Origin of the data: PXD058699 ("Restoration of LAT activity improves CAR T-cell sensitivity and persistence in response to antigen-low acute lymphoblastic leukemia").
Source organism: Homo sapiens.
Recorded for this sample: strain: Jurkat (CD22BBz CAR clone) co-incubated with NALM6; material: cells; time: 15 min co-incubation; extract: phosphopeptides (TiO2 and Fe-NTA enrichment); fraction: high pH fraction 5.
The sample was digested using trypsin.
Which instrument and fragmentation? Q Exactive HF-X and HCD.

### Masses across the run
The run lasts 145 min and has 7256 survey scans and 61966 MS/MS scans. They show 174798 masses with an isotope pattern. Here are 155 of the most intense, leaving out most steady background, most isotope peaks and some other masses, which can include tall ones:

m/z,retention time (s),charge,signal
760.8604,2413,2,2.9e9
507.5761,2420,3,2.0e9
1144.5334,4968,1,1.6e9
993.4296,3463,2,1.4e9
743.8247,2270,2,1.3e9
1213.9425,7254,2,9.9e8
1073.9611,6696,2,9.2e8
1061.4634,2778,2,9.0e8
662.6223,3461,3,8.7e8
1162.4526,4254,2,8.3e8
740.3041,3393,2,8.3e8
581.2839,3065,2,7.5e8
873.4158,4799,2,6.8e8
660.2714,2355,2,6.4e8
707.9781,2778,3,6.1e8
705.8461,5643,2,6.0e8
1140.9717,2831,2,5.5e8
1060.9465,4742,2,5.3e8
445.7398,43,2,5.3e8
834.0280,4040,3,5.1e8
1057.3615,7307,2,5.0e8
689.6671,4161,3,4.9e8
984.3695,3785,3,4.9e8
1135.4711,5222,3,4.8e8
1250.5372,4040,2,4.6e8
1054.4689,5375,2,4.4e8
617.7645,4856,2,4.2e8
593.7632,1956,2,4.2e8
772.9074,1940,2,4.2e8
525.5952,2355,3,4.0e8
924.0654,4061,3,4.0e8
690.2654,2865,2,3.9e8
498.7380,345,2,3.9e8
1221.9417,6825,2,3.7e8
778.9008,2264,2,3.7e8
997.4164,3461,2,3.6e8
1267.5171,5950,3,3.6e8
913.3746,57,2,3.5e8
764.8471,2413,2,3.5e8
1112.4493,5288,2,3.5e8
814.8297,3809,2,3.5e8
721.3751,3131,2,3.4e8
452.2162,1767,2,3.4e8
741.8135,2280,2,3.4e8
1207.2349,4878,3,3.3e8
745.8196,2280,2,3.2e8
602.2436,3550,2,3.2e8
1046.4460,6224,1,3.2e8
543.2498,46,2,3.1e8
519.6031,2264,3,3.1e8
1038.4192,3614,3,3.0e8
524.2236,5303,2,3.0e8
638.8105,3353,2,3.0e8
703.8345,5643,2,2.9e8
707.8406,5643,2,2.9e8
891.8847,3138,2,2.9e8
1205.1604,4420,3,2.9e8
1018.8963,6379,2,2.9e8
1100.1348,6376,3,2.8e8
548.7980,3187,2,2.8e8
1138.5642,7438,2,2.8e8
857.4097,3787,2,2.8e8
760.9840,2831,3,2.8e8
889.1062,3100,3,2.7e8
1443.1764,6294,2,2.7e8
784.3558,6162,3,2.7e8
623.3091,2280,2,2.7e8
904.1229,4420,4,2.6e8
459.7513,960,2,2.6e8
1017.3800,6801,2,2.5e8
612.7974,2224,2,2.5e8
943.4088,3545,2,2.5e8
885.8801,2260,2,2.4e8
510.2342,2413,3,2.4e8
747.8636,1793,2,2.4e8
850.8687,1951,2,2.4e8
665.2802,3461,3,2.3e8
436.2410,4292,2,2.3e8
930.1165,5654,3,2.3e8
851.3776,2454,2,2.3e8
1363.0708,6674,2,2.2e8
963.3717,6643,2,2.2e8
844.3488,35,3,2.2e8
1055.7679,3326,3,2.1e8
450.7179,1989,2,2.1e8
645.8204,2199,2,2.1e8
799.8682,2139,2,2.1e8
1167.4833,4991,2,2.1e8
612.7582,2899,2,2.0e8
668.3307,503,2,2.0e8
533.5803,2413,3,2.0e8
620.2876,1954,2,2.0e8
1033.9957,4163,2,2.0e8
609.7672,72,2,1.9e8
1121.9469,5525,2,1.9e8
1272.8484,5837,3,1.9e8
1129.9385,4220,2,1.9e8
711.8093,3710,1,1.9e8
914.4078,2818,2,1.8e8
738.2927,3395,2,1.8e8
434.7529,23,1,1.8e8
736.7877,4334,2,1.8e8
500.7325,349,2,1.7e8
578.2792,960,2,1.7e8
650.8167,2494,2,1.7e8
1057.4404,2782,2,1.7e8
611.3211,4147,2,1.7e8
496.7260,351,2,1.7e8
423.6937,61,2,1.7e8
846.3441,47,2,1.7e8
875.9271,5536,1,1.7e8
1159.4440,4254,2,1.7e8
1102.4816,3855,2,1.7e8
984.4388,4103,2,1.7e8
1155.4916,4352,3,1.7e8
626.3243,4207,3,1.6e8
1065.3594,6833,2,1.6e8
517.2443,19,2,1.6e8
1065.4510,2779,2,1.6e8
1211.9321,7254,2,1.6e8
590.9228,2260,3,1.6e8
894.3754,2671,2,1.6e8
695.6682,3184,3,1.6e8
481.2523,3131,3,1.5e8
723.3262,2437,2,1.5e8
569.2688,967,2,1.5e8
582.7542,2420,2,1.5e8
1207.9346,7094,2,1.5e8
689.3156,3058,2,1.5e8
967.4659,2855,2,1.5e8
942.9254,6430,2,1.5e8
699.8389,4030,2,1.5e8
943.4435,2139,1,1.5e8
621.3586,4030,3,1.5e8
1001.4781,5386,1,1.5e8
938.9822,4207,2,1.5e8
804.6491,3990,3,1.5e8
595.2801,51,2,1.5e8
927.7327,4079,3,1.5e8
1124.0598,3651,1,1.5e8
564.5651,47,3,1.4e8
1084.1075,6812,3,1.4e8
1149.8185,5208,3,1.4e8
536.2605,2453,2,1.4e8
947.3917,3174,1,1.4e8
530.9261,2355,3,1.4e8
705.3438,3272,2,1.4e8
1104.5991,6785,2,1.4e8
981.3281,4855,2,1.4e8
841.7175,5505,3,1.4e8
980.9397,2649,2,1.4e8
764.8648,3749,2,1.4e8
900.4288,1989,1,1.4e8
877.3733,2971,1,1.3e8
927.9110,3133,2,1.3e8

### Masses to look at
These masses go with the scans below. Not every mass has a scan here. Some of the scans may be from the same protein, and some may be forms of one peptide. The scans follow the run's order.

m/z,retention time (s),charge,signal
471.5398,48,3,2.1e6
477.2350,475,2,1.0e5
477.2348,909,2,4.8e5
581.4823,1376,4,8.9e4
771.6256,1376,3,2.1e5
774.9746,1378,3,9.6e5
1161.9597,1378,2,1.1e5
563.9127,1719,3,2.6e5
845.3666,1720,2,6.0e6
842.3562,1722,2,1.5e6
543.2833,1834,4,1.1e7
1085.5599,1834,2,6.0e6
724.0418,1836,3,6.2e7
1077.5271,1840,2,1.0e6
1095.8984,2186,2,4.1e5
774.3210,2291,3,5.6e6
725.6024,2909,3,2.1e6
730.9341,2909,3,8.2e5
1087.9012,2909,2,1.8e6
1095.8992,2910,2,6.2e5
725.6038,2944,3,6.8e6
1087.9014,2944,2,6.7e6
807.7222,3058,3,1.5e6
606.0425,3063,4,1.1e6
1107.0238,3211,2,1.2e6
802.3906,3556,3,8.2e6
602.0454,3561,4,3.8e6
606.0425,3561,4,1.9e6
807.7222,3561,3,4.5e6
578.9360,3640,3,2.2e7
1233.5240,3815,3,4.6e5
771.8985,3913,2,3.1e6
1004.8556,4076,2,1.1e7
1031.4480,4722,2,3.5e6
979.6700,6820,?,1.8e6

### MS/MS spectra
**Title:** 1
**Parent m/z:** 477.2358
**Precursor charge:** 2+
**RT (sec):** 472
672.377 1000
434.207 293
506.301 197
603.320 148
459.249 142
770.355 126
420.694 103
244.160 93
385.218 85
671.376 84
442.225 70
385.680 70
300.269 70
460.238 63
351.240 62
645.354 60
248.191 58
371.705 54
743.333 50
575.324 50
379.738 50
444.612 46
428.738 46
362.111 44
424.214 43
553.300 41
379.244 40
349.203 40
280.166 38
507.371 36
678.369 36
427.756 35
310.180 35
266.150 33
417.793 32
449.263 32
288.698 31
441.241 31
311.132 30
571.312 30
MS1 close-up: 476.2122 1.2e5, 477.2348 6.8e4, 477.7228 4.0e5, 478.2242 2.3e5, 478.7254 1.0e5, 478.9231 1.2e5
First choice: LPSGS[Phospho]PSPK[Label:2H(4)], very low; or LPSGSPS[Phospho]PK[Label:2H(4)], very low; or LPS[Phospho]GSPSPK[Label:2H(4)], very low
Identified fragments for the leading candidate: y(2) 248.191 | b(3)-H2O 280.166 | y(8)-H3PO4^2 371.705 | y(8)^2 420.694 | b(5)-H3PO4 424.214 | y(7)-H3PO4 645.354 | y(7) 743.333

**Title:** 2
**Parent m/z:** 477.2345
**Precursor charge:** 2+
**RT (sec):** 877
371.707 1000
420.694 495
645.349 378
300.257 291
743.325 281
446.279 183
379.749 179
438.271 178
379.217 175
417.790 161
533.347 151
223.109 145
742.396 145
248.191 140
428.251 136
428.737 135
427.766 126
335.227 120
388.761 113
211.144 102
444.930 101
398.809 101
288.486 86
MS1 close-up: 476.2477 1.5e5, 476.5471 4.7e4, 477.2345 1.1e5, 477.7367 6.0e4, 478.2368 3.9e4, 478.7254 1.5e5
First choice: LPSGS[Phospho]PSPK[Label:2H(4)], low; or LPSGSPS[Phospho]PK[Label:2H(4)], very low; or LPS[Phospho]GSPSPK[Label:2H(4)], very low
Identified fragments for the leading candidate: b(2) 211.144 | y(2) 248.191 | y(3) 335.227 | y(8)-H3PO4^2 371.707 | y(8)^2 420.694 | precursor-H3PO4^2 428.251 | y(7)-H3PO4 645.349 | y(8)-H3PO4 742.396 | y(7) 743.325

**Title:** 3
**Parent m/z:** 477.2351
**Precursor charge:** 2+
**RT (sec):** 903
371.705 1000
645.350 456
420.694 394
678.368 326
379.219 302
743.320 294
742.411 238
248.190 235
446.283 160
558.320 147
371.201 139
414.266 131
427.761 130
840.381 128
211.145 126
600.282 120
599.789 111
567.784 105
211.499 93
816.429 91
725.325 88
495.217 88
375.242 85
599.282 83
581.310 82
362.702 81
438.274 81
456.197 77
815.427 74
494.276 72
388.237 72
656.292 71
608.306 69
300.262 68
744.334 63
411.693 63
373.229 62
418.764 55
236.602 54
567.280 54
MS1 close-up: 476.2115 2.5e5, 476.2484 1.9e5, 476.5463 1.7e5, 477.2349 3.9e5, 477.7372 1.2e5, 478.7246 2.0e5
First choice: LPSGSPS[Phospho]PK[Label:2H(4)], high; or LPSGS[Phospho]PSPK[Label:2H(4)], very low
Identified fragments for the leading candidate: b(2) 211.145 | y(2) 248.190 | y(8)-H3PO4^2 371.705 | y(8)-H2O^2 411.693 | y(4)-H3PO4 414.266 | y(8)^2 420.694 | y(4)-NH3 495.217 | y(6)-H3PO4 558.320 | y(5) 599.282 | b(7)-H3PO4 608.306 | y(7)-H3PO4 645.350 | y(6) 656.292 | y(7)-H2O 725.325 | y(8)-H3PO4 742.411 | y(7) 743.320 | y(8) 840.381

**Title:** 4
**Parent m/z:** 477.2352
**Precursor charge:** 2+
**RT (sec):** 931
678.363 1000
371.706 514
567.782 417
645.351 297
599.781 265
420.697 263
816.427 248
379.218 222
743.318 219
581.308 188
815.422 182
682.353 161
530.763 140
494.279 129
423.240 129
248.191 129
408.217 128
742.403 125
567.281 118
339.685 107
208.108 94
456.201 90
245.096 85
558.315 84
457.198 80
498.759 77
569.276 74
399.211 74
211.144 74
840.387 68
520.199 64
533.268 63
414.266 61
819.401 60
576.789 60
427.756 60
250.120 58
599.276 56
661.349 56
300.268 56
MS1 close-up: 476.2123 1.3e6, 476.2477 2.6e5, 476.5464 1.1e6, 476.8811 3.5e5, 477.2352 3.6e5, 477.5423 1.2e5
Same precursor as scan 3 and at about the same time. Shared peaks include that scan's b(2), y(2), y(5), y(7), y(8) and y(8)^2.
First choice: LPSGSPS[Phospho]PK[Label:2H(4)], low; or LPSGS[Phospho]PSPK[Label:2H(4)], low
Identified fragments for the leading candidate: b(2) 211.144 | y(2) 248.191 | y(8)-H3PO4^2 371.706 | y(4)-H3PO4 414.266 | y(8)^2 420.697 | y(6)-H3PO4 558.315 | y(5) 599.276 | y(7)-H3PO4 645.351 | y(8)-H3PO4 742.403 | y(7) 743.318 | y(8) 840.387

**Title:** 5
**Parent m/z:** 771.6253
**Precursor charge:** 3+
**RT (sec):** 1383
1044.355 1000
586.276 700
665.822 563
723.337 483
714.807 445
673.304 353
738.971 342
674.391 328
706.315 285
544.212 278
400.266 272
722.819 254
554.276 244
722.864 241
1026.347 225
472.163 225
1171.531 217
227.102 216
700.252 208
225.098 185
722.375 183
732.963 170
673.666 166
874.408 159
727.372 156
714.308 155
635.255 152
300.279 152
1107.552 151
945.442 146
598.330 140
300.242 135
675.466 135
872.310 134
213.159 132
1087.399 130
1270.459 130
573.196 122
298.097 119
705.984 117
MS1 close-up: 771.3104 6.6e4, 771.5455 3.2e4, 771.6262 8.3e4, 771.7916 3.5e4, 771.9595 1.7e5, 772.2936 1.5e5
First choice: HSC[Carbamidomethyl]SPMGDGDPEAM[Oxidation]EES[Phospho]PRK, very high
Identified fragments: b(2) 225.098 | PE internal 227.102 | y(3) 400.266 | b(4) 472.163 | PMGDGD internal 573.196 | y(10)-H3PO4^2 586.276 | y(5)-H3PO4 598.330 | y(10)^2 635.255 | b(6) 700.252 | y(6)-H3PO4 727.372 | precursor-H3PO4^3 738.971 | b(8) 872.310 | y(7)-H3PO4 874.408 | y(8)-H3PO4 945.442 | b(10)-H2O 1026.347 | b(10) 1044.355 | y(10)-H3PO4 1171.531 | b(12) 1270.459

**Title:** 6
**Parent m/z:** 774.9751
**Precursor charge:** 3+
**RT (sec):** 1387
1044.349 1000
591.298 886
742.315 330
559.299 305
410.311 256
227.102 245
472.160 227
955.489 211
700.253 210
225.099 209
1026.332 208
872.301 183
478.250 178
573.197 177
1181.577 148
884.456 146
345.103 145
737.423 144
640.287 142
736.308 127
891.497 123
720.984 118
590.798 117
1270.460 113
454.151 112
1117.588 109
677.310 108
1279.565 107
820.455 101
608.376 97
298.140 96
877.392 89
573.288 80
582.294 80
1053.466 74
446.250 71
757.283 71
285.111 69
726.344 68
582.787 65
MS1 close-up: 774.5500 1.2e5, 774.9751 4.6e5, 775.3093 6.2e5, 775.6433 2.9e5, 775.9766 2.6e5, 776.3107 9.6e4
Compared with scan 5, the neutral mass is about 10.05 Da heavier. Recurring here: that scan's b(2), b(4), b(6), b(8), b(10) and b(12). Shifted by that mass, divided by the ion's charge: that scan's y(3) to 410.311, y(10)^2 to 640.287.
First choice: HSC[Carbamidomethyl]SPMGDGDPEAM[Oxidation]EES[Phospho]PR[Label:13C(6)]K[Label:2H(4)], very high
Identified fragments: b(2) 225.099 | PE internal 227.102 | b(5)^2 285.111 | PEA internal 298.140 | GDGD internal 345.103 | y(3) 410.311 | b(4)-H2O 454.151 | b(4) 472.160 | y(8)-H3PO4^2 478.250 | y(4)-H2O 559.299 | PMGDGD internal 573.197 | y(10)-H3PO4^2 591.298 | y(5)-H3PO4 608.376 | y(10)^2 640.287 | y(12)-H3PO4^2 677.310 | b(6) 700.253 | y(6)-H3PO4 737.423 | precursor-H3PO4^3 742.315 | b(7) 757.283 | b(8) 872.301 | y(16)-H3PO4^2 877.392 | y(7)-H3PO4 884.456 | y(8)-H3PO4 955.489 | b(10)-H2O 1026.332 | b(10) 1044.349 | y(8) 1053.466 | y(10)-H3PO4 1181.577 | b(12) 1270.460 | y(10) 1279.565

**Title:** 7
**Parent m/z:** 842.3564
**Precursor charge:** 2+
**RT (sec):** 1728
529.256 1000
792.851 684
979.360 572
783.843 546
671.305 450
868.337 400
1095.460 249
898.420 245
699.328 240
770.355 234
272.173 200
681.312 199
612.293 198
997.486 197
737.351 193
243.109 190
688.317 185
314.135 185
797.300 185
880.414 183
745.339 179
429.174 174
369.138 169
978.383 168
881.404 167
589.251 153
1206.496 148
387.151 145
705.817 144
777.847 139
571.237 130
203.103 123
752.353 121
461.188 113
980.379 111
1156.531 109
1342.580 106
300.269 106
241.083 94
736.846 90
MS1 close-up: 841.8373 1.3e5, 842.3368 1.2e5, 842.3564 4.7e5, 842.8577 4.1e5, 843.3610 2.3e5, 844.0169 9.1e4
First choice: TTEEQVQAST[Phospho]PC[Carbamidomethyl]PR, high
Identified fragments: b(2) 203.103 | y(2) 272.173 | b(3)-H2O 314.135 | EEQ-H2O internal 369.138 | EEQ internal 387.151 | b(4) 461.188 | y(4) 529.256 | b(5)-H2O 571.237 | b(5) 589.251 | y(5)-H3PO4 612.293 | b(6) 688.317 | y(6)-H3PO4 699.328 | y(7)-H3PO4 770.355 | y(6) 797.300 | y(7) 868.337 | y(8)-H3PO4 898.420 | y(8)-H2O 978.383 | y(8)-NH3 979.360 | y(9)-H3PO4 997.486 | y(9) 1095.460 | y(10)-NH3 1206.496

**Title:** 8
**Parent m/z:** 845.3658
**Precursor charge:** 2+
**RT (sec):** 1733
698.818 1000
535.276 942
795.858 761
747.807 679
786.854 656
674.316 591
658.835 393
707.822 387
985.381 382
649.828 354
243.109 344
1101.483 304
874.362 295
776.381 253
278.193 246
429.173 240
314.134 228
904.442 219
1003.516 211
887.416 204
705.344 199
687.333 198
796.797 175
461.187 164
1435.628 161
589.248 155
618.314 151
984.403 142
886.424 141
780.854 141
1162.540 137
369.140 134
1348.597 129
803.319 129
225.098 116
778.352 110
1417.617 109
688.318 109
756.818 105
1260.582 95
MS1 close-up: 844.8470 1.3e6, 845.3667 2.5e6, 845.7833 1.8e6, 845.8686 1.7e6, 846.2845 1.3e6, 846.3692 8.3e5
Compared with scan 7, this peptide measures about 6.02 Da heavier. The peaks in common include scan 7's b(4), b(5) and b(6). Moved by the same mass: scan 7's y(2) to 278.193, y(4) to 535.276, y(6) to 803.319, y(7) to 874.362, y(9) to 1101.483.
First choice: TTEEQVQAST[Phospho]PC[Carbamidomethyl]PR[Label:13C(6)], very high
Identified fragments: y(2) 278.193 | b(3)-H2O 314.134 | y(7)-NH3^2 429.173 | b(4) 461.187 | y(4) 535.276 | b(5) 589.248 | y(5)-H3PO4 618.314 | b(6) 688.318 | y(6)-H3PO4 705.344 | y(7)-H3PO4 776.381 | y(6) 803.319 | y(7) 874.362 | b(8) 887.416 | y(8)-H3PO4 904.442 | y(8)-H2O 984.403 | y(8)-NH3 985.381 | y(9)-H3PO4 1003.516 | y(9) 1101.483

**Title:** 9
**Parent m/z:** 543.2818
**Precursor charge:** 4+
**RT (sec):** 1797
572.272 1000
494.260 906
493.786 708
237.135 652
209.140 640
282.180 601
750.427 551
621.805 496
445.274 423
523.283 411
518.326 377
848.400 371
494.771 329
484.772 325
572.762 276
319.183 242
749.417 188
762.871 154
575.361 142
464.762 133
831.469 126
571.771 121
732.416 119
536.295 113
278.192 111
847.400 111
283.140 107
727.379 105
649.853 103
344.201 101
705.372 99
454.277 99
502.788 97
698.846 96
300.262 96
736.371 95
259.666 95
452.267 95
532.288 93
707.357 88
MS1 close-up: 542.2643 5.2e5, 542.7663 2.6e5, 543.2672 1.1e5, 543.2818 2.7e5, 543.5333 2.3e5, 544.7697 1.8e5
First choice: R[Label:13C(6)]SS[Phospho]PSAR[Label:13C(6)]PPDVPGQQPQAAK[Label:2H(4)], moderate; or R[Label:13C(6)]S[Phospho]SPSAR[Label:13C(6)]PPDVPGQQPQAAK[Label:2H(4)], very low
Identified fragments for the leading candidate: y(5)^2 259.666 | PGQ internal 283.140 | b(3)-H3PO4 319.183 | y(9)^2 464.762 | y(5) 518.326 | b(10)-H3PO4^2 523.283 | b(10)^2 572.272 | b(11)^2 621.805 | b(13)-H3PO4^2 649.853 | b(13)^2 698.846 | b(14)^2 762.871 | y(8) 831.469

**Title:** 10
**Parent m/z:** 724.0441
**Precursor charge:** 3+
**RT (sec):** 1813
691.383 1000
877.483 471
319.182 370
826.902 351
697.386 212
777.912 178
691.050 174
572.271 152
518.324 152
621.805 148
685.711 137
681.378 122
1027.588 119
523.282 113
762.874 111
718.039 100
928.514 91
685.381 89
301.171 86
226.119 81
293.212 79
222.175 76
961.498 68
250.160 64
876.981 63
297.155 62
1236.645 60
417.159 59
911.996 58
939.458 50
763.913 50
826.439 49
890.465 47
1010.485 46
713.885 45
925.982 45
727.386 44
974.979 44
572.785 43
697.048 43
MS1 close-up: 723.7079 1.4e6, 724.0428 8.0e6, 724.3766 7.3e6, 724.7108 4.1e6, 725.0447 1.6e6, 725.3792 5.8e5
First choice: R[Label:13C(6)]SS[Phospho]PSAR[Label:13C(6)]PPDVPGQQPQAAK[Label:2H(4)], very high
Identified fragments: y(2) 222.175 | QP internal 226.119 | b(2) 250.160 | y(3) 293.212 | PQA internal 297.155 | b(3)-H3PO4 319.182 | b(3) 417.159 | y(5) 518.324 | b(10)-H3PO4^2 523.282 | b(10)^2 572.271 | b(11)^2 621.805 | precursor-H3PO4^3 691.383 | b(14)-H3PO4^2 713.885 | precursor-H2O^3 718.039 | b(14)^2 762.874 | b(15)-H3PO4^2 777.912 | b(16)-H3PO4^2 826.439 | b(15)^2 826.902 | y(17)^2 877.483 | b(17)-H3PO4^2 890.465 | y(18)-H3PO4^2 911.996 | b(18)-H3PO4^2 925.982 | y(9) 928.514 | b(17)^2 939.458 | b(19)-H3PO4^2 961.498 | b(18)^2 974.979 | b(19)^2 1010.485 | y(10) 1027.588

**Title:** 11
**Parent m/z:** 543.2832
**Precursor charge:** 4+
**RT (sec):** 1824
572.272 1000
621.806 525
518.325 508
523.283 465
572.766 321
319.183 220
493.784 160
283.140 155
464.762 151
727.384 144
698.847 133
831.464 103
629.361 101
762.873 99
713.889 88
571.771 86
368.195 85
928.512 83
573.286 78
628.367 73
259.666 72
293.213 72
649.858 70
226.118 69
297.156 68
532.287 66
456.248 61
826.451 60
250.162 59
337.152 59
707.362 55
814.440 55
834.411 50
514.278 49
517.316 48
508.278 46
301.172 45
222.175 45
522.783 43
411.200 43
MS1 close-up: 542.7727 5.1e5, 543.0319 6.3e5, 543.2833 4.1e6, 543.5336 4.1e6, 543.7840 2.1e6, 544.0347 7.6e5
The same neutral mass as scan 10, in a different charge state and at about the same time. Recurring here: that scan's b(2), b(10)^2, b(11)^2, b(14)^2, y(2), y(3), y(5) and y(9).
First choice: R[Label:13C(6)]SS[Phospho]PSAR[Label:13C(6)]PPDVPGQQPQAAK[Label:2H(4)], high; or R[Label:13C(6)]SSPS[Phospho]AR[Label:13C(6)]PPDVPGQQPQAAK[Label:2H(4)], very low
Identified fragments for the leading candidate: y(2) 222.175 | QP internal 226.118 | b(2) 250.162 | y(5)^2 259.666 | PGQ internal 283.140 | y(3) 293.213 | PQA internal 297.156 | b(3)-H3PO4 319.183 | PQAA internal 368.195 | PGQQ internal 411.200 | y(9)-NH3^2 456.248 | y(9)^2 464.762 | y(5) 518.325 | b(10)-H3PO4^2 523.283 | b(10)^2 572.272 | b(11)^2 621.806 | y(6)-NH3 629.361 | b(13)-H3PO4^2 649.858 | b(13)^2 698.847 | b(14)-H3PO4^2 713.889 | b(14)^2 762.873 | y(8)-NH3 814.440 | y(8) 831.464 | b(7) 834.411 | y(9) 928.512

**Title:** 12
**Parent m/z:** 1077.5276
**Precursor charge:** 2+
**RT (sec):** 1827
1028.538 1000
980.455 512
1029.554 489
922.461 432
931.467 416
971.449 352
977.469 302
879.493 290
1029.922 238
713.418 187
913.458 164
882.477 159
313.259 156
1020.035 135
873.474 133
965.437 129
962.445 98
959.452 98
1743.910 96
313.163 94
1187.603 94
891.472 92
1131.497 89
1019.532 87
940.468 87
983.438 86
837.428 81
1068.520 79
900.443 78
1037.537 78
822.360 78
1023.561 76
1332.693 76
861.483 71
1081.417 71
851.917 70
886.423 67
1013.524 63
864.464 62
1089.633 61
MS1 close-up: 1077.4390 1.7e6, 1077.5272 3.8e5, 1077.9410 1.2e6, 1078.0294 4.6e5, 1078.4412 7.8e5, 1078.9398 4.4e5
First choice: RSS[Phospho]PSARPPDVPGQQPQAAK, low; or RS[Phospho]SPSARPPDVPGQQPQAAK, very low
Identified fragments for the leading candidate: b(3)-H3PO4 313.163 | b(7) 822.360 | y(10) 1023.561 | precursor-H3PO4^2 1028.538 | precursor-H2O^2 1068.520 | b(10) 1131.497 | y(13) 1332.693 | y(17) 1743.910

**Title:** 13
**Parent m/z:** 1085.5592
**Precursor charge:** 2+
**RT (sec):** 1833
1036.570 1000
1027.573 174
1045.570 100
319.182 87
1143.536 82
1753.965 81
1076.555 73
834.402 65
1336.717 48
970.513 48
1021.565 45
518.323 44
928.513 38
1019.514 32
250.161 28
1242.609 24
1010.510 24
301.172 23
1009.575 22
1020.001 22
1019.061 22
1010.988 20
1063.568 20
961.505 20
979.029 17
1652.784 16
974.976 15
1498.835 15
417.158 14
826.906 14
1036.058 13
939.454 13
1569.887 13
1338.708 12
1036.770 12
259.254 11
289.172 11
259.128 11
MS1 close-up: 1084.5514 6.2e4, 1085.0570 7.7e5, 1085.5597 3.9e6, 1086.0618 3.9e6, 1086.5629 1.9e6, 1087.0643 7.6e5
Same neutral mass as scan 11, in a different charge state and at about the same time. Shared peaks include that scan's b(2), b(7), y(5) and y(9).
First choice: R[Label:13C(6)]SS[Phospho]PSAR[Label:13C(6)]PPDVPGQQPQAAK[Label:2H(4)], very high
Identified fragments: b(2) 250.161 | b(3)-H3PO4 319.182 | b(3) 417.158 | y(5) 518.323 | b(15)^2 826.906 | b(7) 834.402 | y(9) 928.513 | b(17)^2 939.454 | b(19)-H3PO4^2 961.505 | b(18)^2 974.976 | b(19)^2 1010.510 | y(10) 1027.573 | precursor-H3PO4^2 1036.570 | b(10)-H3PO4 1045.570 | precursor-H2O^2 1076.555 | b(10) 1143.536 | b(11) 1242.609 | y(13) 1336.717 | y(14) 1498.835 | y(15) 1569.887 | b(15) 1652.784 | y(17) 1753.965

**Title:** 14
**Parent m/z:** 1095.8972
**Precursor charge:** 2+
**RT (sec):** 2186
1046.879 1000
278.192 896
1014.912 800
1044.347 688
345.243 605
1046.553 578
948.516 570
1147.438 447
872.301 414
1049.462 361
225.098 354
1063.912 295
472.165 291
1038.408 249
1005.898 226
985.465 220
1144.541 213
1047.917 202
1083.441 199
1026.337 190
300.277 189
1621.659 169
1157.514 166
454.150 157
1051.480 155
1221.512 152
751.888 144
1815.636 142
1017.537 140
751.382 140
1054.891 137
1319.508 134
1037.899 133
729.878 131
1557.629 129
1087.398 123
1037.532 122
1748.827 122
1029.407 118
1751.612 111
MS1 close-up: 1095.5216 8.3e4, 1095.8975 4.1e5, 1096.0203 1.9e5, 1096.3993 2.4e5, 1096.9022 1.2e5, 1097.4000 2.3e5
Relative to scan 5, this peptide measures about 122.07 Da lighter. The peaks in common include scan 5's b(2), b(4), b(8) and b(10). Shifted by that mass: that scan's y(3) to 278.192 (y(2) here).
First choice: HSC[Carbamidomethyl]SPMGDGDPEAM[Oxidation]EES[Phospho]PR[Label:13C(6)], high
Identified fragments: b(2) 225.098 | y(2) 278.192 | b(4)-H2O 454.150 | b(4) 472.165 | b(8) 872.301 | b(10)-H2O 1026.337 | b(10) 1044.347 | y(9)-H3PO4 1049.462 | y(9)-CH4SO 1083.441 | precursor-NH3^2 1087.398 | y(9) 1147.438 | y(11)-H3PO4 1221.512 | y(11) 1319.508 | y(15)-H3PO4 1621.659 | b(17)-H3PO4 1815.636

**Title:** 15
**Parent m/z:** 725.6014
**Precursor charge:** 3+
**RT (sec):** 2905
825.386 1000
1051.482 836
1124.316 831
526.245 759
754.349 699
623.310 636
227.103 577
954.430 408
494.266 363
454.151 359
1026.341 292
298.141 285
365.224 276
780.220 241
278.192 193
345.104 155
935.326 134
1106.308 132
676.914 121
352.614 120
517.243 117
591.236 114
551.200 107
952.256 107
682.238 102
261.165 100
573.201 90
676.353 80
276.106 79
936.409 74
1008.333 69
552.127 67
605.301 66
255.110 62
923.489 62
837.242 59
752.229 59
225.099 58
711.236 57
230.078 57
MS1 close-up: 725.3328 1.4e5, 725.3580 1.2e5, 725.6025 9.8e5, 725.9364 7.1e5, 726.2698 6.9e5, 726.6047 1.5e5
First choice: HSC[Carbamidomethyl]S[Phospho]PMGDGDPEAMEESPR[Label:13C(6)], high; or HS[Phospho]C[Carbamidomethyl]SPMGDGDPEAMEESPR[Label:13C(6)], very low
Identified fragments for the leading candidate: b(2) 225.099 | PE internal 227.103 | GDG internal 230.078 | y(2)-NH3 261.165 | b(5)-H3PO4^2 276.106 | y(2) 278.192 | PEA internal 298.141 | GDGD internal 345.104 | y(3) 365.224 | b(4)-H3PO4 454.151 | y(4) 494.266 | y(9)-H2O^2 517.243 | y(9)^2 526.245 | b(5)-H3PO4 551.200 | b(4) 552.127 | PMGDGD internal 573.201 | y(5)-H2O 605.301 | y(5) 623.310 | b(6)-H3PO4 682.238 | b(13)^2 711.236 | a(6) 752.229 | y(6) 754.349 | b(6) 780.220 | y(7) 825.386 | b(7) 837.242 | y(8) 954.430 | b(10)-H3PO4 1026.341 | y(9) 1051.482 | b(10)-H2O 1106.308 | b(10) 1124.316

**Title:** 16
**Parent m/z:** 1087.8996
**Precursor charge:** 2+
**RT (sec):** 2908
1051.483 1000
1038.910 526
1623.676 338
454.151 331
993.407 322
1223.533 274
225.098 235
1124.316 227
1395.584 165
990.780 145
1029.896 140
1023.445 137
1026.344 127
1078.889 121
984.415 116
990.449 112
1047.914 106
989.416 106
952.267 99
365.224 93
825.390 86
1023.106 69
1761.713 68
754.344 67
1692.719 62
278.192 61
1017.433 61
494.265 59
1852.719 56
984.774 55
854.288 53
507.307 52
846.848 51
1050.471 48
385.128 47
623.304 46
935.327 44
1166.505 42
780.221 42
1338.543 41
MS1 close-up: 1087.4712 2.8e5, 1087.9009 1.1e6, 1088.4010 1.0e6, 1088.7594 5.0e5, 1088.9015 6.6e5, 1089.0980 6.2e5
Same neutral mass as scan 15, in a different charge state and at about the same time. The peaks in common include that scan's b(10), y(2), y(3), y(4), y(5), y(6), y(7) and y(9).
First choice: HSC[Carbamidomethyl]S[Phospho]PMGDGDPEAMEESPR[Label:13C(6)], very high
Identified fragments: b(2) 225.098 | y(2) 278.192 | y(3) 365.224 | b(3) 385.128 | b(4)-H3PO4 454.151 | y(4) 494.265 | y(5) 623.304 | y(6) 754.344 | b(6) 780.221 | y(7) 825.390 | y(16)-H3PO4^2 846.848 | b(8)-H3PO4 854.288 | b(8) 952.267 | b(10)-H3PO4 1026.344 | precursor-H3PO4^2 1038.910 | y(9) 1051.483 | precursor-H2O^2 1078.889 | b(10) 1124.316 | y(10) 1166.505 | y(11) 1223.533 | y(12) 1338.543 | y(13) 1395.584 | y(15) 1623.676 | y(17)-H3PO4 1852.719

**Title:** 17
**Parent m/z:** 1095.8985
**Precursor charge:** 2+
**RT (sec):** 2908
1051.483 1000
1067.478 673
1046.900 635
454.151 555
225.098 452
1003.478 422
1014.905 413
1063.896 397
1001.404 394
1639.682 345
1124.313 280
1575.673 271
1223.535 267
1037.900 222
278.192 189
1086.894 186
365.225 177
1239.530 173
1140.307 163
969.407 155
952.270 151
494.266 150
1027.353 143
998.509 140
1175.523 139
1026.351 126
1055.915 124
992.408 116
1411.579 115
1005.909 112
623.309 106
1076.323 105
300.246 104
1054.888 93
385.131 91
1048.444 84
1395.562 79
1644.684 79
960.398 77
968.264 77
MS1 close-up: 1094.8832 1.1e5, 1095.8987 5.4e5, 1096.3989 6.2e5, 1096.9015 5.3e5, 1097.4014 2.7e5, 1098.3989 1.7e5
Compared with scan 16, this peptide measures about 16.00 Da heavier. The peaks in common include that scan's b(2), b(3), b(8), b(10), y(2), y(3), y(4) and y(5). Moved by the same mass: that scan's y(9) to 1067.478, y(11) to 1239.530, y(13) to 1411.579, y(15) to 1639.682.
First choice: HSC[Carbamidomethyl]S[Phospho]PMGDGDPEAM[Oxidation]EESPR[Label:13C(6)], very high
Identified fragments: b(2) 225.098 | y(2) 278.192 | y(3) 365.225 | b(3) 385.131 | b(4)-H3PO4 454.151 | y(4) 494.266 | y(5) 623.309 | b(8) 952.270 | y(9)-CH4SO 1003.478 | b(10)-H3PO4 1026.351 | y(18)^2 1027.353 | precursor-H3PO4^2 1046.900 | precursor-CH4SO^2 1063.896 | y(9) 1067.478 | precursor-H2O^2 1086.894 | b(10) 1124.313 | y(11)-CH4SO 1175.523 | y(11) 1239.530 | y(13) 1411.579 | y(15)-CH4SO 1575.673 | y(15) 1639.682

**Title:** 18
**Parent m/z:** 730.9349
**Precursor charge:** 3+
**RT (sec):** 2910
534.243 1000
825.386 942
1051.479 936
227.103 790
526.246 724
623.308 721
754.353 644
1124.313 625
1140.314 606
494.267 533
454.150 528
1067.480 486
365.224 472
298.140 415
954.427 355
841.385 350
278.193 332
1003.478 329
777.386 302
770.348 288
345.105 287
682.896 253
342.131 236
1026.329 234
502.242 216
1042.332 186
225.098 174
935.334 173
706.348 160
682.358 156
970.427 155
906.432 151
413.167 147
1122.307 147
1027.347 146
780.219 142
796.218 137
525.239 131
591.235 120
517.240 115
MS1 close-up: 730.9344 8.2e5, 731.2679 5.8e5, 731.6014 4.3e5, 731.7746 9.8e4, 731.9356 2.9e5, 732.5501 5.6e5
Same neutral mass as scan 17, at another charge and at about the same time. A modification may sit on another residue here, which would move the fragments between the two sites. The peaks in common include that scan's b(2), y(2), y(3), y(4) and y(5).
First choice: HSC[Carbamidomethyl]S[Phospho]PM[Oxidation]GDGDPEAMEESPR[Label:13C(6)], high
Identified fragments: b(2) 225.098 | PE internal 227.103 | y(2) 278.193 | PEA internal 298.140 | DPE internal 342.131 | GDGD internal 345.105 | y(3) 365.224 | DPEA internal 413.167 | b(4)-H3PO4 454.150 | y(4) 494.267 | y(9)-H2O^2 517.240 | y(9)^2 526.246 | y(5) 623.308 | y(6) 754.353 | b(6) 796.218 | y(7) 825.386 | y(8) 954.427 | b(10)-H3PO4 1042.332 | y(9) 1051.479 | b(10)-H2O 1122.307 | b(10) 1140.314

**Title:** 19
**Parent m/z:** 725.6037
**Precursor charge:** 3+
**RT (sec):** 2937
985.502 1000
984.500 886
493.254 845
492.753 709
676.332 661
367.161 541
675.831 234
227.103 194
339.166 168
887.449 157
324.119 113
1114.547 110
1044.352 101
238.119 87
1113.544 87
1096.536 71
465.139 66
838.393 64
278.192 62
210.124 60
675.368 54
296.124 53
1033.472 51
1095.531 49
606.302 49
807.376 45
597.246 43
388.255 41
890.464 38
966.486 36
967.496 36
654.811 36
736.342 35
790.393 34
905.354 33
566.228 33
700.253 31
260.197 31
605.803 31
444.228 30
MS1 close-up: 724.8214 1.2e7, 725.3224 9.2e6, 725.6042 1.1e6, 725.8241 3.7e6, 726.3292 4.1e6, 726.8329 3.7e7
Compared with scan 5, this peptide measures about 138.06 Da lighter. Shared peaks include scan 5's b(6) and b(10). Moved by the same mass, divided by the ion's charge: scan 5's y(10)^2 to 566.228 (y(9)^2 here).
First choice: HSC[Carbamidomethyl]SPMGDGDPEAMEES[Phospho]PR[Label:13C(6)], moderate
Identified fragments: y(2) 278.192 | y(9)^2 566.228 | b(6) 700.253 | y(6)-H3PO4 736.342 | y(7)-H3PO4 807.376 | y(7) 905.354 | y(9)-H3PO4 1033.472 | b(10) 1044.352

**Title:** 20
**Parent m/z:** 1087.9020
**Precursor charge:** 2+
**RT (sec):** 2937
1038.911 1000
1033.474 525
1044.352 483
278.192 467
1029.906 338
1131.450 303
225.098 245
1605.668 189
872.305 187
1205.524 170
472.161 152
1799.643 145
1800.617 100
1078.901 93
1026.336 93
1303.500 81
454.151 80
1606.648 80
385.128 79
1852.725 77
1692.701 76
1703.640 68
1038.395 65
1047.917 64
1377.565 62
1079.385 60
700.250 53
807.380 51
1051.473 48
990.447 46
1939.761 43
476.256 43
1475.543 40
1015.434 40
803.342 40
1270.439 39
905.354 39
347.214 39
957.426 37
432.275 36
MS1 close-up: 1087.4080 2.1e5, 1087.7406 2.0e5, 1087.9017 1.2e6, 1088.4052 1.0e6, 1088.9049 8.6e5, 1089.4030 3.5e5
The same precursor as scan 16 and at about the same time. A modification may sit on another residue here, which would move the fragments between the two sites. The peaks in common include that scan's b(2), b(3) and y(2).
First choice: HSC[Carbamidomethyl]SPMGDGDPEAMEES[Phospho]PR[Label:13C(6)], very high
Identified fragments: b(2) 225.098 | y(2) 278.192 | y(3)-H3PO4 347.214 | b(3) 385.128 | b(4)-H2O 454.151 | b(4) 472.161 | y(4)-H3PO4 476.256 | b(6) 700.250 | y(15)-H3PO4^2 803.342 | y(7)-H3PO4 807.380 | b(8) 872.305 | y(7) 905.354 | b(10)-H2O 1026.336 | y(9)-H3PO4 1033.474 | precursor-H3PO4^2 1038.911 | b(10) 1044.352 | precursor-H2O^2 1078.901 | precursor-NH3^2 1079.385 | y(9) 1131.450 | y(11)-H3PO4 1205.524 | b(12) 1270.439 | y(11) 1303.500 | y(13)-H3PO4 1377.565 | y(13) 1475.543 | y(15)-H3PO4 1605.668 | y(16)-H3PO4 1692.701 | y(15) 1703.640 | b(17)-H3PO4 1799.643 | y(17)-H3PO4 1852.725 | y(18)-H3PO4 1939.761

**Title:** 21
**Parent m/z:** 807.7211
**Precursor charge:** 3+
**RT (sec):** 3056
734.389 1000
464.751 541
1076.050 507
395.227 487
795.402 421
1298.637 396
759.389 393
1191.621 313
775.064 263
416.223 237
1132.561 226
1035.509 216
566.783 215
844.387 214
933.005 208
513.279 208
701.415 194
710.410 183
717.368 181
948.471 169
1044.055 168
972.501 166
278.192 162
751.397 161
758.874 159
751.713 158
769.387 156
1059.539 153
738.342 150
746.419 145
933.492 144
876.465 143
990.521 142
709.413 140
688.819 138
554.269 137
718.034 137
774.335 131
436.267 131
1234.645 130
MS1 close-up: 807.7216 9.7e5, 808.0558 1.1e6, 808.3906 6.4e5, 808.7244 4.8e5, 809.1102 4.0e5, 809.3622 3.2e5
First choice: ATGNDLR[Label:13C(6)]PPPPS[Phospho]PSSDLTHPM[Oxidation]K[Label:2H(4)], very high
Identified fragments: y(3) 395.227 | b(8)^2 416.223 | b(9)^2 464.751 | b(10)^2 513.279 | y(10)^2 566.783 | b(7)-NH3 717.368 | b(7) 734.389 | y(6) 746.419 | precursor-H3PO4^3 775.064 | y(15)-H3PO4^2 795.402 | y(15)^2 844.387 | y(16)-H3PO4^2 876.465 | y(17)-H3PO4^2 933.005 | y(8) 948.471 | y(18)-H3PO4^2 990.521 | y(9) 1035.509 | y(20)-H3PO4^2 1076.050 | y(10) 1132.561 | b(12)-H3PO4 1191.621 | y(12)-H3PO4 1298.637

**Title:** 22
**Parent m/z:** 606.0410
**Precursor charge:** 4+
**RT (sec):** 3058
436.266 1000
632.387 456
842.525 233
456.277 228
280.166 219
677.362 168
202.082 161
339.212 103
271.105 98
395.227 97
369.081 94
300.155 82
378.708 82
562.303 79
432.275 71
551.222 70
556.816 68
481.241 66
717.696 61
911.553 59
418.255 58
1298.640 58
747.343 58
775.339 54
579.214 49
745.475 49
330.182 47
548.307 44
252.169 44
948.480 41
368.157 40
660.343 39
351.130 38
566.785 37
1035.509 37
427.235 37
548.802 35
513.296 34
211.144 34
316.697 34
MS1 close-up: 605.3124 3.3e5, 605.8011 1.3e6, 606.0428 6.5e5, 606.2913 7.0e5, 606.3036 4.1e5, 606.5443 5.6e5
The same neutral mass as scan 21, at another charge and at about the same time. Shared peaks include scan 21's y(3), y(8), y(9) and y(10)^2.
First choice: ATGNDLR[Label:13C(6)]PPPPS[Phospho]PSSDLTHPM[Oxidation]K[Label:2H(4)], high
Identified fragments: y(2)-H2O 280.166 | y(3) 395.227 | y(10)^2 566.785 | y(13)^2 747.343 | y(8) 948.480 | y(9) 1035.509 | y(12)-H3PO4 1298.640

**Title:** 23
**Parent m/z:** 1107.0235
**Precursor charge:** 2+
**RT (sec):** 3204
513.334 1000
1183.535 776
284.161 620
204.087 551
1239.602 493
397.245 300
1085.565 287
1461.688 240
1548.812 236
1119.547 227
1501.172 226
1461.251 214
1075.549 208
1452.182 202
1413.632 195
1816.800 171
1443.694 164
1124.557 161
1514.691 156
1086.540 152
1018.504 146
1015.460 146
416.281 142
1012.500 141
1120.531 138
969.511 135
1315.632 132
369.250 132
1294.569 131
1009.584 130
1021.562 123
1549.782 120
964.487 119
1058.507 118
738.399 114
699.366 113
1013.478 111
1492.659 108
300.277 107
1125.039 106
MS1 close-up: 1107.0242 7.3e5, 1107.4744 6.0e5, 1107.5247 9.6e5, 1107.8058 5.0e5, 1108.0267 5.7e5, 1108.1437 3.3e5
First choice: SPVLSNTTTEPASTM[Oxidation]S[Phospho]PPPAK[Label:2H(4)], moderate
Identified fragments: b(3) 284.161 | a(4) 369.250 | b(4) 397.245 | y(4) 416.281 | y(5) 513.334 | b(7) 699.366 | b(10)-H2O 1012.500 | b(10)-NH3 1013.478 | y(9) 1015.460 | y(11)-H3PO4 1085.565 | y(11)-CH4SO 1119.547 | y(11) 1183.535 | y(12)-H2O 1294.569 | y(13) 1413.632 | y(14) 1514.691 | y(17) 1816.800

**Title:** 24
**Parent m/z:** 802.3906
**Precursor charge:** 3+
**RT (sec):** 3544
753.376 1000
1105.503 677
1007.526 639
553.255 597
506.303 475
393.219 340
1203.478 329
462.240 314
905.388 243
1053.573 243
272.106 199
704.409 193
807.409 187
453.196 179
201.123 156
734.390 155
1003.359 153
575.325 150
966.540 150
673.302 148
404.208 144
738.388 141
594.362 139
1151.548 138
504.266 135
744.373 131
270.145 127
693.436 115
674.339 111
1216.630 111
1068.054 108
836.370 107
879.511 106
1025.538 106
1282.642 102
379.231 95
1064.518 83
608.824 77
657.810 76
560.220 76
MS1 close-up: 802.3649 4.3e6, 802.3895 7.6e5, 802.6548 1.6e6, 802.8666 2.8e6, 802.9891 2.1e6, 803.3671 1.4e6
First choice: ATGNDLR[Label:13C(6)]PPPPS[Phospho]PSSDLTHPMK[Label:2H(4)], very low; or ATGNDLR[Label:13C(6)]PPPPSPSSDLT[Phospho]HPMK[Label:2H(4)], very low; or ATGNDLR[Label:13C(6)]PPPPSPSS[Phospho]DLTHPMK[Label:2H(4)], very low; or ATGNDLR[Label:13C(6)]PPPPSPS[Phospho]SDLTHPMK[Label:2H(4)], very low
Identified fragments for the leading candidate: y(3) 379.231 | b(10)-H2O^2 504.266 | b(7) 734.390 | b(10)-H2O 1007.526 | b(10) 1025.538 | y(20)-H3PO4^2 1068.054 | y(12)-H3PO4 1282.642

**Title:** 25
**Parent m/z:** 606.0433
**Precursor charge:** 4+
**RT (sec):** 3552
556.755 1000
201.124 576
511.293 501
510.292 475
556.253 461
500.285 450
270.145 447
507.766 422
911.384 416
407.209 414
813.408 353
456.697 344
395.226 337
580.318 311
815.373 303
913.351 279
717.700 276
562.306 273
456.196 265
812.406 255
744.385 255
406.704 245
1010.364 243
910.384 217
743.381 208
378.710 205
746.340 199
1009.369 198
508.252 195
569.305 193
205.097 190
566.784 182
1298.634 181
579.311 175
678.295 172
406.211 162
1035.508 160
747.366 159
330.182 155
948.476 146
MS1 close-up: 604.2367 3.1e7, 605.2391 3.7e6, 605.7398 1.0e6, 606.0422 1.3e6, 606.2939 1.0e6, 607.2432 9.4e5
Same neutral mass as scan 21, at another charge, but 8 min later. The peaks in common include scan 21's y(3), y(8), y(9) and y(10)^2.
First choice: ATGNDLR[Label:13C(6)]PPPPS[Phospho]PSSDLTHPM[Oxidation]K[Label:2H(4)], low; or AT[Phospho]GNDLR[Label:13C(6)]PPPPSPSSDLTHPM[Oxidation]K[Label:2H(4)], very low
Identified fragments for the leading candidate: y(3) 395.226 | y(10)^2 566.784 | y(8) 948.476 | y(9) 1035.508 | y(12)-H3PO4 1298.634

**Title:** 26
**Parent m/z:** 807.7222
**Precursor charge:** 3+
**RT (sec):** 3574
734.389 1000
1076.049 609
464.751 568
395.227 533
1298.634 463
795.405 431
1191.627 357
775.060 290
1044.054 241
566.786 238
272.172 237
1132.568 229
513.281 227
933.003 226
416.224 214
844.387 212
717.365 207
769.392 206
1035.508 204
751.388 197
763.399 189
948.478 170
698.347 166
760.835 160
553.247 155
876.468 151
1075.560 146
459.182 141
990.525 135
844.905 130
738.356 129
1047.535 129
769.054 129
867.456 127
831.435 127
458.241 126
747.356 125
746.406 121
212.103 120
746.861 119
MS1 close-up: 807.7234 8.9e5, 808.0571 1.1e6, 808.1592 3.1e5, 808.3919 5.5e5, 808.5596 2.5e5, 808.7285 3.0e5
Same precursor as scan 21, but 9 min later. The peaks in common include that scan's b(9)^2, b(10)^2, y(3), y(8), y(9), y(10), y(10)^2 and y(15)^2.
First choice: ATGNDLR[Label:13C(6)]PPPPS[Phospho]PSSDLTHPM[Oxidation]K[Label:2H(4)], very high
Identified fragments: b(3)-H2O 212.103 | y(3) 395.227 | b(8)^2 416.224 | b(5) 459.182 | b(9)^2 464.751 | b(10)^2 513.281 | y(10)^2 566.786 | y(13)-H3PO4^2 698.347 | b(7)-NH3 717.365 | b(7) 734.389 | precursor-H3PO4^3 775.060 | y(15)-H3PO4^2 795.405 | b(8) 831.435 | y(15)^2 844.387 | y(16)-H3PO4^2 876.468 | y(17)-H3PO4^2 933.003 | y(8) 948.478 | y(18)-H3PO4^2 990.525 | y(9) 1035.508 | y(19)-H3PO4^2 1047.535 | y(20)-H3PO4^2 1076.049 | y(10) 1132.568 | b(12)-H3PO4 1191.627 | y(12)-H3PO4 1298.634

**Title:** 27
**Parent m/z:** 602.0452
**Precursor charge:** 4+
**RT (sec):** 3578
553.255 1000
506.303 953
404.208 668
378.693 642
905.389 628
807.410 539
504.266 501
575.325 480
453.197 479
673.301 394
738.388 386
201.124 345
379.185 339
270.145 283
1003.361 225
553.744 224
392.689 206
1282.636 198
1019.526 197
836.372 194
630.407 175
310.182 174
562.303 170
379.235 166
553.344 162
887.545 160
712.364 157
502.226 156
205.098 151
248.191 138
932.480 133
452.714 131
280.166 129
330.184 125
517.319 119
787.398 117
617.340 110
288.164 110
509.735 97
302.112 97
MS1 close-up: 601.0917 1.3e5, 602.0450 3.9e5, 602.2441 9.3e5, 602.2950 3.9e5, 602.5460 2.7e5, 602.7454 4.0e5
Compared with scan 22, this peptide measures about 15.98 Da lighter. Moved by the same mass: that scan's y(3) to 379.235, y(8) to 932.480, y(9) to 1019.526.
First choice: ATGNDLR[Label:13C(6)]PPPPS[Phospho]PSSDLTHPMK[Label:2H(4)], moderate; or AT[Phospho]GNDLR[Label:13C(6)]PPPPSPSSDLTHPMK[Label:2H(4)], very low; or ATGNDLR[Label:13C(6)]PPPPSPS[Phospho]SDLTHPMK[Label:2H(4)], very low
Identified fragments for the leading candidate: y(3) 379.235 | b(10)-H2O^2 504.266 | y(5) 617.340 | y(15)-H3PO4^2 787.398 | y(8) 932.480 | y(9) 1019.526 | y(12)-H3PO4 1282.636

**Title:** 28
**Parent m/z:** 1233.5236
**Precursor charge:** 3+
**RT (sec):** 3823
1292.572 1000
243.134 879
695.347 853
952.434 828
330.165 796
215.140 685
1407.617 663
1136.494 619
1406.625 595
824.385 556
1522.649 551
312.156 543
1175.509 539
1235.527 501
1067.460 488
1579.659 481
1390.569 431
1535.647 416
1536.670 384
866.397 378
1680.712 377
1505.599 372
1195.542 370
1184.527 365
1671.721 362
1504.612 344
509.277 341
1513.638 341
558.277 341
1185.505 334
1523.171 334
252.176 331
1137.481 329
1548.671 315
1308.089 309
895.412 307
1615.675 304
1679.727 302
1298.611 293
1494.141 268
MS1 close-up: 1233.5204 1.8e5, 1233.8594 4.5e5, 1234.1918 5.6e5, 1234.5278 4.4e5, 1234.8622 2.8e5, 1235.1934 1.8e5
First choice: LESIDGNEEESM[Oxidation]K[Label:2H(4)]ENSGPVENGVS[Phospho]DQEGEEQAR[Label:13C(6)], high
Identified fragments: a(2) 215.140 | b(2) 243.134 | y(2) 252.176 | b(3)-H2O 312.156 | b(3) 330.165 | y(4) 509.277 | b(5) 558.277 | y(6) 695.347 | y(7) 824.385 | y(16)-H3PO4^2 866.397 | y(8) 952.434 | y(9) 1067.460 | y(10)-H3PO4 1136.494 | b(11)-H2O 1185.505 | y(12)-H3PO4 1292.572 | y(12) 1390.569 | y(13)-H3PO4 1406.625 | y(13)-H3PO4 13C 1407.617 | y(13) 1504.612 | y(14)-H3PO4 1535.647 | y(29)-H3PO4^2 1579.659 | y(31)-H3PO4^2 1679.727

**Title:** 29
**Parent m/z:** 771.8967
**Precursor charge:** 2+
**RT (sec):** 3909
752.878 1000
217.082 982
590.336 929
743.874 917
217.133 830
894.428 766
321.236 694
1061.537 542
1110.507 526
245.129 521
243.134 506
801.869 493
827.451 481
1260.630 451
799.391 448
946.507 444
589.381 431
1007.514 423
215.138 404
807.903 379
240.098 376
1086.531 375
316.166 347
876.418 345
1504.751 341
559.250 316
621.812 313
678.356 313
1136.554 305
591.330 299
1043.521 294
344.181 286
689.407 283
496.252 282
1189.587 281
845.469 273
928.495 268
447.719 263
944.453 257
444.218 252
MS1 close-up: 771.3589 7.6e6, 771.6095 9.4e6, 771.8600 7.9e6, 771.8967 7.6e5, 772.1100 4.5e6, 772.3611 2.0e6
First choice: IETIAAS[Phospho]STPTPIR[Label:13C(6)], very low; or IETIAASST[Phospho]PTPIR[Label:13C(6)], very low; or IETIAASS[Phospho]TPTPIR[Label:13C(6)], very low
Identified fragments for the leading candidate: a(2) 215.138 | b(2) 243.134 | b(3) 344.181 | y(5) 589.381 | y(8) 944.453 | y(10) 1086.531

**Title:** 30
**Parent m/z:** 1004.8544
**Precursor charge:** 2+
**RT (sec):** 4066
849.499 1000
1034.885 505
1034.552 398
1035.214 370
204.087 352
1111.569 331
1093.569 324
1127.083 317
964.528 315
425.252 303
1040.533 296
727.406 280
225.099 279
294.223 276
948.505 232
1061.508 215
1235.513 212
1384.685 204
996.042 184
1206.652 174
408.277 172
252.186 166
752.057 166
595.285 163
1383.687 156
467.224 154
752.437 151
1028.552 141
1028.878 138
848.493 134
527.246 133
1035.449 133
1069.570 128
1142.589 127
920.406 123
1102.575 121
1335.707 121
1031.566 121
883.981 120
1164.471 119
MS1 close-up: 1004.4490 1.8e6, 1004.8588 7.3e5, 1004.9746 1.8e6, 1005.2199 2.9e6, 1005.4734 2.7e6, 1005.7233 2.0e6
First choice: not identified

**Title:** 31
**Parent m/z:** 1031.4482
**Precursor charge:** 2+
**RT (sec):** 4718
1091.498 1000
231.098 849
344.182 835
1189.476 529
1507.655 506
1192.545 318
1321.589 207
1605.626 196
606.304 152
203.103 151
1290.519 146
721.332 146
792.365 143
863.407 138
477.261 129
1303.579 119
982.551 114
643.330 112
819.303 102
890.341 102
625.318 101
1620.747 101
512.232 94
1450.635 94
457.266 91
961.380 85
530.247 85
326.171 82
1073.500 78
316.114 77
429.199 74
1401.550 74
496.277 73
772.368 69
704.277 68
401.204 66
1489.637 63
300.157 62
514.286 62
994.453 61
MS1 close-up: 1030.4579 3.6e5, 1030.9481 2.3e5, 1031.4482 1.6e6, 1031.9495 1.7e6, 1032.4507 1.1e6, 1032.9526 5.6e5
First choice: TELLGEETPMAADEGS[Phospho]AEK[Label:2H(4)], very high
Identified fragments: a(2) 203.103 | b(2) 231.098 | LGE internal 300.157 | GEE internal 316.114 | b(3)-H2O 326.171 | b(3) 344.182 | LGEE internal 429.199 | b(4) 457.266 | y(5)-H3PO4 477.261 | b(5)-H2O 496.277 | b(5) 514.286 | y(6)-H3PO4 606.304 | b(6)-H2O 625.318 | b(6) 643.330 | y(6) 704.277 | y(7)-H3PO4 721.332 | b(7) 772.368 | y(8)-H3PO4 792.365 | y(7) 819.303 | y(9)-H3PO4 863.407 | y(8) 890.341 | y(9) 961.380 | y(10)-H3PO4 994.453 | y(11)-H3PO4 1091.498 | y(11) 1189.476 | y(12)-H3PO4 1192.545 | y(12) 1290.519 | y(13)-H3PO4 1321.589 | y(13)-H2O 1401.550 | y(14)-H3PO4 1450.635 | y(15)-H3PO4 1507.655 | y(15) 1605.626 | y(16)-H3PO4 1620.747

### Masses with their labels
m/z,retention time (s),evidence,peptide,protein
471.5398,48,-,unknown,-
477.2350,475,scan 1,LPSGS[Phospho]PSPK[Label:2H(4)] (only a guess),"USP36, if the peptide is right"
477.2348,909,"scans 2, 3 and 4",LPSGSPS[Phospho]PK[Label:2H(4)] (site uncertain),USP36
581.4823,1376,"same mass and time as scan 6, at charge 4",HSC[Carbamidomethyl]SPMGDGDPEAM[Oxidation]EES[Phospho]PR[Label:13C(6)]K[Label:2H(4)],USP36
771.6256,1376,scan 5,HSC[Carbamidomethyl]SPMGDGDPEAM[Oxidation]EES[Phospho]PRK,USP36
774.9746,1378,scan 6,HSC[Carbamidomethyl]SPMGDGDPEAM[Oxidation]EES[Phospho]PR[Label:13C(6)]K[Label:2H(4)],USP36
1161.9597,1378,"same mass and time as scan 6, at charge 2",HSC[Carbamidomethyl]SPMGDGDPEAM[Oxidation]EES[Phospho]PR[Label:13C(6)]K[Label:2H(4)],USP36
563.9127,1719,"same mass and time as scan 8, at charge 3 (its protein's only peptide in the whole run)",TTEEQVQAST[Phospho]PC[Carbamidomethyl]PR[Label:13C(6)],BOP1 (rests on one peptide)
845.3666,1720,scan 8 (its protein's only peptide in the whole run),TTEEQVQAST[Phospho]PC[Carbamidomethyl]PR[Label:13C(6)],BOP1 (rests on one peptide)
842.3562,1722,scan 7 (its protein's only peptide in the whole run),TTEEQVQAST[Phospho]PC[Carbamidomethyl]PR,BOP1 (rests on one peptide)
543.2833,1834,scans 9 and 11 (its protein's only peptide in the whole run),R[Label:13C(6)]SS[Phospho]PSAR[Label:13C(6)]PPDVPGQQPQAAK[Label:2H(4)] (site uncertain),ZFP91 (rests on one peptide)
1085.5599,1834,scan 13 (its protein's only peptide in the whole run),R[Label:13C(6)]SS[Phospho]PSAR[Label:13C(6)]PPDVPGQQPQAAK[Label:2H(4)],ZFP91 (rests on one peptide)
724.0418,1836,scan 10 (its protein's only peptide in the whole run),R[Label:13C(6)]SS[Phospho]PSAR[Label:13C(6)]PPDVPGQQPQAAK[Label:2H(4)],ZFP91 (rests on one peptide)
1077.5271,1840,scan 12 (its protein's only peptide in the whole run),RSS[Phospho]PSARPPDVPGQQPQAAK (uncertain),"ZFP91, if the peptide is right (rests on one peptide)"
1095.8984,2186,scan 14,HSC[Carbamidomethyl]SPMGDGDPEAM[Oxidation]EES[Phospho]PR[Label:13C(6)],USP36
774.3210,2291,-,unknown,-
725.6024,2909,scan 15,HSC[Carbamidomethyl]S[Phospho]PMGDGDPEAMEESPR[Label:13C(6)] (site uncertain),USP36
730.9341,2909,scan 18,HSC[Carbamidomethyl]S[Phospho]PM[Oxidation]GDGDPEAMEESPR[Label:13C(6)],USP36
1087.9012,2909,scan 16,HSC[Carbamidomethyl]S[Phospho]PMGDGDPEAMEESPR[Label:13C(6)],USP36
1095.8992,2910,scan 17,HSC[Carbamidomethyl]S[Phospho]PMGDGDPEAM[Oxidation]EESPR[Label:13C(6)],USP36
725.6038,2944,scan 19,HSC[Carbamidomethyl]SPMGDGDPEAMEES[Phospho]PR[Label:13C(6)] (uncertain),"USP36, if the peptide is right"
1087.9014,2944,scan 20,HSC[Carbamidomethyl]SPMGDGDPEAMEES[Phospho]PR[Label:13C(6)],USP36
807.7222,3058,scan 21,ATGNDLR[Label:13C(6)]PPPPS[Phospho]PSSDLTHPM[Oxidation]K[Label:2H(4)],USP36
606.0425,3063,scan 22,ATGNDLR[Label:13C(6)]PPPPS[Phospho]PSSDLTHPM[Oxidation]K[Label:2H(4)],USP36
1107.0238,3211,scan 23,SPVLSNTTTEPASTM[Oxidation]S[Phospho]PPPAK[Label:2H(4)] (uncertain),"USP36, if the peptide is right"
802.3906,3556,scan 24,ATGNDLR[Label:13C(6)]PPPPS[Phospho]PSSDLTHPMK[Label:2H(4)] (only a guess),"USP36, if the peptide is right"
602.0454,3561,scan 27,ATGNDLR[Label:13C(6)]PPPPS[Phospho]PSSDLTHPMK[Label:2H(4)] (site uncertain),USP36
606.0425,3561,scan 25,ATGNDLR[Label:13C(6)]PPPPS[Phospho]PSSDLTHPM[Oxidation]K[Label:2H(4)] (uncertain),"USP36, if the peptide is right"
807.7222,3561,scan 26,ATGNDLR[Label:13C(6)]PPPPS[Phospho]PSSDLTHPM[Oxidation]K[Label:2H(4)],USP36
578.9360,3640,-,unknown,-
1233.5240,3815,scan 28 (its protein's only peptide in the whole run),LESIDGNEEESM[Oxidation]K[Label:2H(4)]ENSGPVENGVS[Phospho]DQEGEEQAR[Label:13C(6)],GEMIN5 (rests on one peptide)
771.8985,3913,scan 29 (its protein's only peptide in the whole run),IETIAAS[Phospho]STPTPIR[Label:13C(6)] (only a guess),"AGAP3, if the peptide is right (rests on one peptide)"
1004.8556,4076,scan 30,unknown,-
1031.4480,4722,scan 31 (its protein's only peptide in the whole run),TELLGEETPMAADEGS[Phospho]AEK[Label:2H(4)],EHMT1 (rests on one peptide)
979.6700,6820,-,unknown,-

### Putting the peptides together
- Scans 2, 3, 4, 5, 6, 14, 15, 16, 17, 18, 20, 21, 22, 26 and 27: 4 peptides of Ubiquitin carboxyl-terminal hydrolase 36 (USP36, Q9P275). These scans cover residues 509-517, 702-723 and 936-955 of its 1123 residues. Scans 1, 19, 23, 24 and 25 may belong here too.